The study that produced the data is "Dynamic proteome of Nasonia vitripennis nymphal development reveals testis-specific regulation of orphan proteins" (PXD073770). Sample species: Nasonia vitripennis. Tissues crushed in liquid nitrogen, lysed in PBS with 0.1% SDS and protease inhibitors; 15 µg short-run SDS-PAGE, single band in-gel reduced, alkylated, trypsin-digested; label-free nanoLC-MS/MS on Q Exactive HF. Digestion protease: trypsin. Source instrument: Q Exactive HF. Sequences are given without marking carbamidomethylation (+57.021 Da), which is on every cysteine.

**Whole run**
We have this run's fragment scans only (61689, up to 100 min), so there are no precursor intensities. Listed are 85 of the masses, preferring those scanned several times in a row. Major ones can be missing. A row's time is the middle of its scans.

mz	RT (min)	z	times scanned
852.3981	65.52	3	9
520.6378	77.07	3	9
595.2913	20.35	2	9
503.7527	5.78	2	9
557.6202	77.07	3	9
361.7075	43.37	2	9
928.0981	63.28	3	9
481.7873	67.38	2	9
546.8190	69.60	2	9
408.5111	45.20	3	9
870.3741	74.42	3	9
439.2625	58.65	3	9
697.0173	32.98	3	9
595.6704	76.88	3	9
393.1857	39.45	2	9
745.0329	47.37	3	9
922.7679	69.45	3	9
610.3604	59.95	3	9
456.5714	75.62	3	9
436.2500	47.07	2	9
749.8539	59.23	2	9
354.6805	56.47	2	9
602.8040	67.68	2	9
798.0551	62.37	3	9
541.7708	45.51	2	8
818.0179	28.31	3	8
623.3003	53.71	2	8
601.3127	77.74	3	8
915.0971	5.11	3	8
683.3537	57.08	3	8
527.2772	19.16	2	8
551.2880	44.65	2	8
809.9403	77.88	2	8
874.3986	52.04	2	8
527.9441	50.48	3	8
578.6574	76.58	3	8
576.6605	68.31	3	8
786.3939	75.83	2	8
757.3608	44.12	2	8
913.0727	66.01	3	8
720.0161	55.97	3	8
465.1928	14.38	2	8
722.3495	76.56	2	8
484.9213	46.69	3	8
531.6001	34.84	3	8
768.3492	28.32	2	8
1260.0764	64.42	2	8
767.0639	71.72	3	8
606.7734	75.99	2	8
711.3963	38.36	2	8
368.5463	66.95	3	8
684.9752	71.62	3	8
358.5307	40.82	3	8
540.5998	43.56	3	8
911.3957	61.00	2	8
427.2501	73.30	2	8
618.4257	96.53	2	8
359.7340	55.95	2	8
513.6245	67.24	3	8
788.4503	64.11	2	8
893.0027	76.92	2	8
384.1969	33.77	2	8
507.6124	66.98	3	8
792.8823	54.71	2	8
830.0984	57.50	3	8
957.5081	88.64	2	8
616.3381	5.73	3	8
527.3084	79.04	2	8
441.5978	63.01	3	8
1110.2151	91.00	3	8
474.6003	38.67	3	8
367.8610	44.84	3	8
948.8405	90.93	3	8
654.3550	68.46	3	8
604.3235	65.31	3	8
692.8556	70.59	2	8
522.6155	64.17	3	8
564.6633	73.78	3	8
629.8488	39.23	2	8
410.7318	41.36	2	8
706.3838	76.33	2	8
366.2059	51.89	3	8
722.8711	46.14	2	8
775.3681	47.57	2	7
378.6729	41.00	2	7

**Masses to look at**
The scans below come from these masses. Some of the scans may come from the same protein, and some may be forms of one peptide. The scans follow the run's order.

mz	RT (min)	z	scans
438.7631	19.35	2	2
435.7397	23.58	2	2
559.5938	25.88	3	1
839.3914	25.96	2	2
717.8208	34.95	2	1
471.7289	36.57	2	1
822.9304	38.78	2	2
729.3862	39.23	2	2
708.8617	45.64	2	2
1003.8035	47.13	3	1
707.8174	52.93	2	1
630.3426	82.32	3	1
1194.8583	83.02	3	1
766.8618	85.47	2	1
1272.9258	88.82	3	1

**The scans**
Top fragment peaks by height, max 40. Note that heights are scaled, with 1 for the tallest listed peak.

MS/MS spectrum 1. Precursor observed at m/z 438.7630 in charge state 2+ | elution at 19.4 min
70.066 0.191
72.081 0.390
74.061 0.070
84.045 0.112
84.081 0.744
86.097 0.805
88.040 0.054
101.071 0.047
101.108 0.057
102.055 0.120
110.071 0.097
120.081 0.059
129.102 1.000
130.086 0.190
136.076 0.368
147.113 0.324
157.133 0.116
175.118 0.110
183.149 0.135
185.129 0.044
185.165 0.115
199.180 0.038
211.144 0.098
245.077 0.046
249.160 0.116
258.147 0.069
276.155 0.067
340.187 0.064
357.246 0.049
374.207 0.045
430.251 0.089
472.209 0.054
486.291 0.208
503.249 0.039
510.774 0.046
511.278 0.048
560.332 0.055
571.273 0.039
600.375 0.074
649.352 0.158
Interpreted peaks:
147.113	y1+ +K
276.155	y2+ +E
486.291	y4+ +PL
649.352	y5+ +Y
129.102	y1-H2O+
130.086	y1-NH3+
258.147	y2-H2O+
211.144	b2-NH3+
374.207	b3-NH3+
101.108	a1+
430.251	parent-NH3++
340.187	internal PLE
503.249	internal YPLE
70.066	imm(P)
72.081	imm(V)
84.045	imm(E-H2O)
84.081	imm(K-NH3)
86.097	imm(L/I)
102.055	imm(E)
136.076	imm(Y)
Best candidate: KVYPLEK
Confidence: high

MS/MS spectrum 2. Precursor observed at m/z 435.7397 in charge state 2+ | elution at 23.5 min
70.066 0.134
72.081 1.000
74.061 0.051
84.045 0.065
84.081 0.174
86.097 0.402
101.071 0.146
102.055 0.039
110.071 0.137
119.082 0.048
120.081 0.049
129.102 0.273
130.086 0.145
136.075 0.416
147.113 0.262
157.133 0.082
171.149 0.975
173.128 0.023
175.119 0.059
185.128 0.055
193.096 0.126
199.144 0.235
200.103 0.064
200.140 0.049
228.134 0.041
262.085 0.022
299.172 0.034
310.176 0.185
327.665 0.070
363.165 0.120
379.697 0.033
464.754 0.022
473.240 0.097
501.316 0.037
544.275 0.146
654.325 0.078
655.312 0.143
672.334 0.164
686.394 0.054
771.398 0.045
Interpreted peaks:
147.113	y1+ +K
310.176	y2+ +Y
473.240	y3+ +Y
544.275	y4+ +A
672.334	y5+ +Q
771.398	y6+ +V
199.144	b2+ +VV
129.102	y1-H2O+
130.086	y1-NH3+
655.312	y5-NH3+
171.149	a2+
200.103	internal QA
200.140	internal VQ-CO
228.134	internal VQ
299.172	internal VQA
363.165	internal QAY
72.081	imm(V)
84.045	imm(Q-NH3)
84.081	imm(K-NH3)
101.071	imm(Q)
136.075	imm(Y)
Best candidate: VVQAYYK
Confidence: high

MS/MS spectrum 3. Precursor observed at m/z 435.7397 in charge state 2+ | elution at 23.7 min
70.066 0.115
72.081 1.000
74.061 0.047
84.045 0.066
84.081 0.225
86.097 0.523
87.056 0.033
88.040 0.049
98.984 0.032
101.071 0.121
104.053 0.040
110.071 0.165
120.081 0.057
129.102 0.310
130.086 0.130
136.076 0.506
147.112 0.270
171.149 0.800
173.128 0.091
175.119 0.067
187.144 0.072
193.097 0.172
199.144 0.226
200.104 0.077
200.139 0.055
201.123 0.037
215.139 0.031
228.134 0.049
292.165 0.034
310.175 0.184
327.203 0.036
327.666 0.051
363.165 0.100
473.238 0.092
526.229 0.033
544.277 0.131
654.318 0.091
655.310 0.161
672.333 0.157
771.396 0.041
The same precursor as scan 2 and at about the same time. The peaks in common include scan 2's b2+, y1+, y2+, y3+, y4+, y5+ and y6+.
Interpreted peaks:
147.112	y1+ +K
310.175	y2+ +Y
473.238	y3+ +Y
544.277	y4+ +A
672.333	y5+ +Q
771.396	y6+ +V
199.144	b2+ +VV
327.203	b3+ +Q
129.102	y1-H2O+
130.086	y1-NH3+
292.165	y2-H2O+
655.310	y5-NH3+
171.149	a2+
200.104	internal QA
200.139	internal VQ-CO
228.134	internal VQ
363.165	internal QAY
526.229	internal QAYY
72.081	imm(V)
84.045	imm(Q-NH3)
84.081	imm(K-NH3)
101.071	imm(Q)
136.076	imm(Y)
Best candidate: VVQAYYK
Confidence: high

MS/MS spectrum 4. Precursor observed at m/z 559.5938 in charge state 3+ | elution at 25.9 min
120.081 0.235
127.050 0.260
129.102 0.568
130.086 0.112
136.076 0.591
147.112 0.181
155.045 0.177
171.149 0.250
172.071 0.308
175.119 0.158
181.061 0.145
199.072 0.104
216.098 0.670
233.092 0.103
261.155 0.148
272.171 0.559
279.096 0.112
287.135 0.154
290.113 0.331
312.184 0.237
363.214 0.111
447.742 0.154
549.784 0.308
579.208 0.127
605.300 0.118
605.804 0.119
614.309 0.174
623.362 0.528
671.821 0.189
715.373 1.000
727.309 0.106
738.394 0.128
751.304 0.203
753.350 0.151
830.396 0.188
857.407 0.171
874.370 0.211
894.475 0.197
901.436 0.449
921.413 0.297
Interpreted peaks:
147.112	y1+ +K
261.155	y2+ +N
623.362	y5+ +PHK
312.184	y5++
738.394	y6+ +D
894.475	y8+ +GV
447.742	y8++
549.784	y10++ +GF
614.309	y11++ +E
671.821	y12++ +D
753.350	y13++ +Y
172.071	b2+ +GN
579.208	b5+ +YDE
129.102	y1-H2O+
130.086	y1-NH3+
605.300	y11-H2O++
155.045	b2-NH3+
279.096	internal YD
363.214	internal PHK
120.081	imm(F)
136.076	imm(Y)
605.804	y11-H2O++ isotope
Best candidate: GNYDEGFGVDPHKNK
Confidence: high
Looks chimeric with: SQADPADSIGR [z=2] - y1+ 175.119, b2+ 216.098, b3+ 287.135, y7+ 715.373, y8+ 830.396, y9+ 901.436

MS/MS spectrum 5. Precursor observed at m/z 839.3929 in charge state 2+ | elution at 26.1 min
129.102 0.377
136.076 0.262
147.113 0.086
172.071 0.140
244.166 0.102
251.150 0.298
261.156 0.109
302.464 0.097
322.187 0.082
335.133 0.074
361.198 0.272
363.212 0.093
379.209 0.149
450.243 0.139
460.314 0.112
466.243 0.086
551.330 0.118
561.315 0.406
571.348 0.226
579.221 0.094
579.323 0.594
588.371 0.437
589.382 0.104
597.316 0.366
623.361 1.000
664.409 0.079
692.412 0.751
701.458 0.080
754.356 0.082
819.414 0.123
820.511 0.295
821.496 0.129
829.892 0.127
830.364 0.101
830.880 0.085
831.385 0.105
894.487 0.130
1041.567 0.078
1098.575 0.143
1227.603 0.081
Interpreted peaks:
147.113	y1+ +K
261.156	y2+ +N
623.361	y5+ +PHK
894.487	y8+ +GVD
1041.567	y9+ +F
1098.575	y10+ +G
1227.603	y11+ +E
172.071	b2+ +GN
335.133	b3+ +Y
129.102	y1-H2O+
829.892	parent-H2O++
830.364	parent-NH3++
363.212	internal PHK
136.076	imm(Y)
Best candidate: GNYDEGFGVDPHKNK picked at isotope +1
Confidence: high

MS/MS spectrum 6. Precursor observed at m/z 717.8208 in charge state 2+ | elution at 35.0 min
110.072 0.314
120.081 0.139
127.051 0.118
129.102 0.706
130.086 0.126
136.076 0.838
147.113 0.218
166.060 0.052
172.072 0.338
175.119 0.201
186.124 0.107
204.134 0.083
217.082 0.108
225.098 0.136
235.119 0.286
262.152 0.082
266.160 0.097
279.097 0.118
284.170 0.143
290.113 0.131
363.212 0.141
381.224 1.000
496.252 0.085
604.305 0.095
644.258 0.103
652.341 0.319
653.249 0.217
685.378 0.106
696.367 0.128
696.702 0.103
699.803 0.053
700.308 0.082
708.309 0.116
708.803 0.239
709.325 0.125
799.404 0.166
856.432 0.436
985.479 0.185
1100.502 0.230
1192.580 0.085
Relative to scan 4, the neutral mass is about 242.13 Da lighter. The peaks in common include that scan's b2+ and y1+. Moved by the same mass: scan 4's y5+ to 381.224 (y3+ here), y6+ to 496.252 (y4+ here), y8+ to 652.341 (y6+ here).
Interpreted peaks:
147.113	y1+ +K
284.170	y2+ +H
381.224	y3+ +P
496.252	y4+ +D
652.341	y6+ +GV
799.404	y7+ +F
856.432	y8+ +G
985.479	y9+ +E
1100.502	y10+ +D
172.072	b2+ +GN
129.102	y1-H2O+
130.086	y1-NH3+
266.160	y2-H2O+
363.212	y3-H2O+
235.119	internal PH
279.097	internal YD
110.072	imm(H)
120.081	imm(F)
136.076	imm(Y)
Best candidate: GNYDEGFGVDPHK
Confidence: high

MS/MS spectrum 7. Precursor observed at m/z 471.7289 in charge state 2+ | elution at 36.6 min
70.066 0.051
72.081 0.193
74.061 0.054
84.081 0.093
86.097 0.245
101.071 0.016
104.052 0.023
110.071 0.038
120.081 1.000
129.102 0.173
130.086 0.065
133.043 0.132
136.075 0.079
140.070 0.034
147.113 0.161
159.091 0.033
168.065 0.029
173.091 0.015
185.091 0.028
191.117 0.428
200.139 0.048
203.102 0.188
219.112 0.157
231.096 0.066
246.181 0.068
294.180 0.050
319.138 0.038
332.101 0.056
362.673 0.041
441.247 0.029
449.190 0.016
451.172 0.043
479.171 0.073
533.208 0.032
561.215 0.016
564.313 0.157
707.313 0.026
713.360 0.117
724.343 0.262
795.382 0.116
Interpreted peaks:
147.113	y1+ +K
246.181	y2+ +V
564.313	y5+ +GNF
724.343	y6+ +C
362.673	y6++
795.382	y7+ +A
219.112	b2+ +FA
129.102	y1-H2O+
130.086	y1-NH3+
707.313	y6-NH3+
191.117	a2+
319.138	internal GNF
332.101	internal CGN
479.171	internal CGNF
72.081	imm(V)
84.081	imm(K-NH3)
120.081	imm(F)
133.043	imm(C(cam))
Best candidate: FACGNFVK
Confidence: high

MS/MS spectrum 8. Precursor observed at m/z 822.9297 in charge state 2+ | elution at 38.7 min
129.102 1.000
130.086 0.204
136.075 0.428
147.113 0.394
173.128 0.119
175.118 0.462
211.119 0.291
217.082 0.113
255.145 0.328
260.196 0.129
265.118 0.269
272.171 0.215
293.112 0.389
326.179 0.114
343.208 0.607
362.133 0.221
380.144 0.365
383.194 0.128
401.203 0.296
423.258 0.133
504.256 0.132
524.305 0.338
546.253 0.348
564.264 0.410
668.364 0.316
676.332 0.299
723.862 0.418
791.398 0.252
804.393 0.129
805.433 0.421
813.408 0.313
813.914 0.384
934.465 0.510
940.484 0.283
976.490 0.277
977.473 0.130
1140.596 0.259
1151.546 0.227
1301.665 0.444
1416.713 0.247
Interpreted peaks:
175.118	y1+ +R
272.171	y2+ +P
343.208	y3+ +A
668.364	y6+ +PVE
940.484	y9+ +GSQ
1140.596	y11+ +SL
1416.713	y13+ +FE
504.256	b4+
976.490	b9+
1301.665	b12+ +PVE
255.145	y2-NH3+
326.179	y3-NH3+
211.119	b2-NH3+
813.914	parent-NH3++
Best candidate: ARFESLGSQPVEAPR picked at isotope +1
Confidence: high

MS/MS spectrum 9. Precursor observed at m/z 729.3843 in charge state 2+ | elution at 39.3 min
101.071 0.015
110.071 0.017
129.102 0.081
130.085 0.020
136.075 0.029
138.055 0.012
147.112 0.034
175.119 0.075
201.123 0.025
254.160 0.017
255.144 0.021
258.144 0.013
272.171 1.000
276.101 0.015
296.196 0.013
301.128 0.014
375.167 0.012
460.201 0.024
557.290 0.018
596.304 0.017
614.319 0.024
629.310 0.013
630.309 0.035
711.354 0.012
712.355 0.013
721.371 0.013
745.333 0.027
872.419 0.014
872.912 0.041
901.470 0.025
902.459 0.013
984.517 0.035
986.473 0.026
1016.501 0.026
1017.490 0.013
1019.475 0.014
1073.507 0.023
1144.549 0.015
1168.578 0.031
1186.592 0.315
Interpreted peaks:
175.119	y1+ +R
272.171	y2+ +P
901.470	y8+
1016.501	y9+ +D
1144.549	y10+ +Q
201.123	b2+ +IS
557.290	b5+ +IQD
614.319	b6+ +G
1186.592	b11+
254.160	y2-H2O+
255.144	y2-NH3+
296.196	b3-H2O+
596.304	b6-H2O+
1168.578	b11-H2O+
258.144	internal KE
460.201	internal KESD
101.071	imm(Q)
Best candidate: ISIQDGIKESDPR
Confidence: high

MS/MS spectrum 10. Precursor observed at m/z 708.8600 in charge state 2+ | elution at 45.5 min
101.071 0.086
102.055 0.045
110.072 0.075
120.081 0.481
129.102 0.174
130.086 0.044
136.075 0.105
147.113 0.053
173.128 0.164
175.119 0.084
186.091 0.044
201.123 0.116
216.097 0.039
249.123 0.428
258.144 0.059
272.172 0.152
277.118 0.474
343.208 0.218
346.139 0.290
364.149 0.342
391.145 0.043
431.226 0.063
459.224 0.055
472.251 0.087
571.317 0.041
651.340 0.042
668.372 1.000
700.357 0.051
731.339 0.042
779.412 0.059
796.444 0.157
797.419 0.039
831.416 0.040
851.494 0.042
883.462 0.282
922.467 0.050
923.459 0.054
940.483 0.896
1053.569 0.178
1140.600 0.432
Interpreted peaks:
175.119	y1+ +R
272.172	y2+ +P
343.208	y3+ +A
472.251	y4+ +E
571.317	y5+ +V
668.372	y6+ +P
883.462	y8+ +SQ
940.483	y9+ +G
1053.569	y10+ +L
1140.600	y11+ +S
277.118	b2+ +FE
364.149	b3+ +S
651.340	y6-NH3+
922.467	y9-H2O+
923.459	y9-NH3+
346.139	b3-H2O+
459.224	b4-H2O+
731.339	b7-H2O+
249.123	a2+
173.128	internal SL-CO
201.123	internal SL
216.097	internal SQ
258.144	internal SLG
101.071	imm(Q)
102.055	imm(E)
120.081	imm(F)
Best candidate: FESLGSQPVEAPR
Confidence: high

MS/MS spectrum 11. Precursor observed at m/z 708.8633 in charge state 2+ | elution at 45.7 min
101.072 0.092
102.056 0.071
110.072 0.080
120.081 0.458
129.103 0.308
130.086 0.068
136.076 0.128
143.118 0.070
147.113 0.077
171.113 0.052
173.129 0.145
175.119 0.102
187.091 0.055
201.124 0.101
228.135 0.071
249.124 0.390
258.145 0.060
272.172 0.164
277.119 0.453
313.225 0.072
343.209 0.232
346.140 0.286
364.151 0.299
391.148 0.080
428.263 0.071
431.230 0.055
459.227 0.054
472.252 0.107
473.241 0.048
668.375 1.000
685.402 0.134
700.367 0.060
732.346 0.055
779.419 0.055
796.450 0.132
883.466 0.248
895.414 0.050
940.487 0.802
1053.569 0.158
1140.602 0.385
Same precursor as scan 10 and at about the same time. The peaks in common include scan 10's y2+, y3+, y4+, y6+, y8+, y9+, y10+ and y11+.
Interpreted peaks:
175.119	y1+ +R
272.172	y2+ +P
343.209	y3+ +A
472.252	y4+ +E
668.375	y6+ +PV
883.466	y8+ +SQ
940.487	y9+ +G
1053.569	y10+ +L
1140.602	y11+ +S
277.119	b2+ +FE
364.151	b3+ +S
346.140	b3-H2O+
459.227	b4-H2O+
249.124	a2+
143.118	internal LG-CO
171.113	internal LG
173.129	internal SL-CO
201.124	internal SL
258.145	internal SLG
101.072	imm(Q)
102.056	imm(E)
120.081	imm(F)
Best candidate: FESLGSQPVEAPR
Confidence: fairly high

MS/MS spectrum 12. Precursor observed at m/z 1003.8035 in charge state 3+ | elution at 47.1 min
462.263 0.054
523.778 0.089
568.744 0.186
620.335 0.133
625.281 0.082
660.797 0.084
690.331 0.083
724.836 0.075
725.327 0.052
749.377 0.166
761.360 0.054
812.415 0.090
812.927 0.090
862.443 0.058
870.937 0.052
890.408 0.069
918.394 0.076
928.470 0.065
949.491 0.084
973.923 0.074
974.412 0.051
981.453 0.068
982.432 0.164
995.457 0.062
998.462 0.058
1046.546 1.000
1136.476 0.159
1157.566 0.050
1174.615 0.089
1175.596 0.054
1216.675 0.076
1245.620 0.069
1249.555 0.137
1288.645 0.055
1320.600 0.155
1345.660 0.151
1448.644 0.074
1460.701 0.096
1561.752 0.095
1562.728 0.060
Interpreted peaks:
462.263	y4+
620.335	y6+ +SA
749.377	y7+ +E
949.491	y9+ +SI
1046.546	y10+ +P
523.778	y10++
1174.615	y11+ +Q
1288.645	y12+ +N
1345.660	y13+ +G
1460.701	y14+ +D
1561.752	y15+ +T
690.331	b6+
761.360	b7+ +A
890.408	b8+ +E
1136.476	b10+ +MD
568.744	b10++
1249.555	b11+ +I
625.281	b11++
1320.600	b12+ +A
660.797	b12++
1448.644	b13+ +Q
724.836	b13++
918.394	b17++
982.432	b18++ +Q
1157.566	y11-NH3+
928.470	y18-H2O++
973.923	b18-NH3++
Best candidate: TTNHHVAEMDIAQTDGNQPSIESASSLR
Confidence: high

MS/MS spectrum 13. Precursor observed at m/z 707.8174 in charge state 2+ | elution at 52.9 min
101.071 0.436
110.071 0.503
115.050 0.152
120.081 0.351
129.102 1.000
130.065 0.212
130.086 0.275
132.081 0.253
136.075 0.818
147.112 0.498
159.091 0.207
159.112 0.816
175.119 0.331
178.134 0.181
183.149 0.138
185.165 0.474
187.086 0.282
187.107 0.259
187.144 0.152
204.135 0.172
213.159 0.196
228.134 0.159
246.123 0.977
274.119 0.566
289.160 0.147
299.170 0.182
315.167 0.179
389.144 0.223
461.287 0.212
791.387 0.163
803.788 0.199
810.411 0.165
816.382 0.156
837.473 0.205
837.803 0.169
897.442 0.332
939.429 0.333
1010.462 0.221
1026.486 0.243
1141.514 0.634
Interpreted peaks:
147.112	y1+ +K
461.287	y3+ +WK
810.411	y6+ +SFD
897.442	y7+ +S
1026.486	y8+ +E
1141.514	y9+ +D
274.119	b2+ +SW
389.144	b3+ +D
129.102	y1-H2O+
130.086	y1-NH3+
246.123	a2+
120.081	imm(F)
159.091	imm(W)
Best candidate: SWDESSFDWKK
Confidence: high

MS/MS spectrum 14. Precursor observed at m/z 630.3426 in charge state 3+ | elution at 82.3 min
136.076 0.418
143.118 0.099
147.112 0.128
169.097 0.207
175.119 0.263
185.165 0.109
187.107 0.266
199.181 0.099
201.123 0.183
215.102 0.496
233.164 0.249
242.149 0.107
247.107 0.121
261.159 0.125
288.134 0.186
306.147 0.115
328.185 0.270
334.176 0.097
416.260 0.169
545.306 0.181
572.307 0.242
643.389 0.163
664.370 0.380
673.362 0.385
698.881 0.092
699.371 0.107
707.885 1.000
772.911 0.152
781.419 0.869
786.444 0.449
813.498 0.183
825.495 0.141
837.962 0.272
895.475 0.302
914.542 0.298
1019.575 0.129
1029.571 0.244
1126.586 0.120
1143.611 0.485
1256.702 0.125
Interpreted peaks:
175.119	y1+ +R
416.260	y3+ +QL
545.306	y4+ +E
673.362	y5+ +Q
786.444	y6+ +L
914.542	y7+ +K
1029.571	y8+ +D
1143.611	y9+ +N
572.307	y9++
1256.702	y10+ +I
664.370	y11++ +A
707.885	y12++ +S
781.419	y13++ +F
837.962	y14++ +I
895.475	y15++ +D
215.102	b2+ +VD
328.185	b3+ +I
1126.586	y9-NH3+
698.881	y12-H2O++
699.371	y12-NH3++
772.911	y13-NH3++
187.107	a2+
233.164	internal IF-CO
242.149	internal LQ
261.159	internal IF
288.134	internal FSA-H2O
306.147	internal FSA
Best candidate: VDIFSAINDKLQEQLR
Confidence: high

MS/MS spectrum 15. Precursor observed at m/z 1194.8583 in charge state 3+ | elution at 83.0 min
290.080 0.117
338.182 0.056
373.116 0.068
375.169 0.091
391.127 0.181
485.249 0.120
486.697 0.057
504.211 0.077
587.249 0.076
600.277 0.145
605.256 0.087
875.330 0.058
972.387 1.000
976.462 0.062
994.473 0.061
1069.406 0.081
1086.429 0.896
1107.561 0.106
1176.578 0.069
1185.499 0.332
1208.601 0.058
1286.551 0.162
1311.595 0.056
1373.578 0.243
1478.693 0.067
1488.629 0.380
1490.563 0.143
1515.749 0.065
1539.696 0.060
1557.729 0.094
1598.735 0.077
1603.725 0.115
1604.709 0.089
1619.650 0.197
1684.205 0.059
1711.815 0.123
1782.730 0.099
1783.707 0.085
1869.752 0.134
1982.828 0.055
Interpreted peaks:
338.182	y2+ +YR
485.249	y3+ +F
600.277	y4+ +D
875.330	y6+ +CD
972.387	y7+ +P
486.697	y7++
1086.429	y8+ +N
1185.499	y9+ +V
1286.551	y10+ +T
1373.578	y11+ +S
1488.629	y12+ +D
1619.650	y13+ +M
1782.730	y14+ +Y
1869.752	y15+ +S
1982.828	y16+ +L
375.169	b3+ +TIC
504.211	b4+ +E
605.256	b5+ +T
1311.595	b12+
1598.735	b15+ +SSI
1711.815	b16+ +L
1069.406	y8-NH3+
587.249	b5-H2O+
290.080	internal CE
373.116	internal PCD
391.127	internal CET
Best candidate: TICETPGCIHAASSILSYMDSTVNPCDDFYR picked at isotope +2
Confidence: high

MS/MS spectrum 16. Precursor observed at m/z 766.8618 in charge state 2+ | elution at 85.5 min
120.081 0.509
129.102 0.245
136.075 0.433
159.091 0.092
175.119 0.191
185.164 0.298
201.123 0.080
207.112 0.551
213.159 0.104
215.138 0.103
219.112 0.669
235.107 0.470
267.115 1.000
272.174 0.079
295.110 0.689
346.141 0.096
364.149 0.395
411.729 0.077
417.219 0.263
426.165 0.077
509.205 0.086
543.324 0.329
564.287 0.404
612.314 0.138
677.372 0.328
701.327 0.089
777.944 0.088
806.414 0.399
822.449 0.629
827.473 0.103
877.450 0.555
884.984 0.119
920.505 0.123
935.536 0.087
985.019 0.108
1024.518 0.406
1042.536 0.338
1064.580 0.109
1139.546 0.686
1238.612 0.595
Interpreted peaks:
175.119	y1+ +R
417.219	y4+ +GAN
564.287	y5+ +F
677.372	y6+ +I
806.414	y7+ +E
877.450	y8+ +A
1024.518	y9+ +F
1139.546	y10+ +D
1238.612	y11+ +V
295.110	b2+ +YM
509.205	b4+ +VD
267.115	a2+
219.112	internal FA
346.141	internal MVD
120.081	imm(F)
136.075	imm(Y)
Best candidate: YMVDFAEIFGANR
Confidence: high

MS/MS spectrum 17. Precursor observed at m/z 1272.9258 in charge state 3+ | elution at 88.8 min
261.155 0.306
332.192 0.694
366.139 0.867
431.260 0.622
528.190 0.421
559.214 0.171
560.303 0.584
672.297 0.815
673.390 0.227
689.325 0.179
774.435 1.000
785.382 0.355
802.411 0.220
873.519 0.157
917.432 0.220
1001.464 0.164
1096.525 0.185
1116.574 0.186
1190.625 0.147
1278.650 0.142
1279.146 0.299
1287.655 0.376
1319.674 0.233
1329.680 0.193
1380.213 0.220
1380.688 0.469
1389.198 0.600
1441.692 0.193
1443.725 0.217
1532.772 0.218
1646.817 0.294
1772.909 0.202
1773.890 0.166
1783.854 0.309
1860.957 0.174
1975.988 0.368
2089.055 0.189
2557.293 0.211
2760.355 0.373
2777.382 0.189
Interpreted peaks: none made
Best candidate: no confident match

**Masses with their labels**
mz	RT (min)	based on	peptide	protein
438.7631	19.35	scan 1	KVYPLEK	LIM zinc-binding domain-containing protein (A0A7M7QIR6)
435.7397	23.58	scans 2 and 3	VVQAYYK	Membrane metallo-endopeptidase-like 1 (A0A7M7H6E2)
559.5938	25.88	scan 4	GNYDEGFGVDPHKNK	LIM zinc-binding domain-containing protein (A0A7M7QIR6)
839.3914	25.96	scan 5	GNYDEGFGVDPHKNK picked at isotope +1	LIM zinc-binding domain-containing protein (A0A7M7QIR6)
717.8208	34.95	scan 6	GNYDEGFGVDPHK	LIM zinc-binding domain-containing protein (A0A7M7QIR6)
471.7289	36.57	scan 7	FACGNFVK	Membrane metallo-endopeptidase-like 1 (A0A7M7H6E2)
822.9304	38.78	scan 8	ARFESLGSQPVEAPR picked at isotope +1	LIM zinc-binding domain-containing protein (A0A7M7QIR6)
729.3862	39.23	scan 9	ISIQDGIKESDPR	Membrane metallo-endopeptidase-like 1 (A0A7M7H6E2)
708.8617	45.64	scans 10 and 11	FESLGSQPVEAPR	LIM zinc-binding domain-containing protein (A0A7M7QIR6)
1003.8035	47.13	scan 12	TTNHHVAEMDIAQTDGNQPSIESASSLR	LIM zinc-binding domain-containing protein (A0A7M7QIR6)
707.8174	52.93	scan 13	SWDESSFDWKK	Membrane metallo-endopeptidase-like 1 (A0A7M7H6E2)
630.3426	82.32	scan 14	VDIFSAINDKLQEQLR	Membrane metallo-endopeptidase-like 1 (A0A7M7H6E2)
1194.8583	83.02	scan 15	TICETPGCIHAASSILSYMDSTVNPCDDFYR picked at isotope +2	Membrane metallo-endopeptidase-like 1 (A0A7M7H6E2)
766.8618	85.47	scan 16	YMVDFAEIFGANR	Membrane metallo-endopeptidase-like 1 (A0A7M7H6E2)
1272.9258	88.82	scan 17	unassigned	-

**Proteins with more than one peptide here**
- Scans 1, 4, 5, 6, 8, 10, 11 and 12: 6 peptides of LIM zinc-binding domain-containing protein (A0A7M7QIR6). These scans cover residues 1350-1392, 1418-1424 and 1472-1486 of its 1511 residues.
- Scans 2, 3, 7, 9, 13, 14, 15 and 16: 7 peptides of Membrane metallo-endopeptidase-like 1 (A0A7M7H6E2). These scans cover residues 67-105, 116-144, 187-197 and 251-270 of its 748 residues.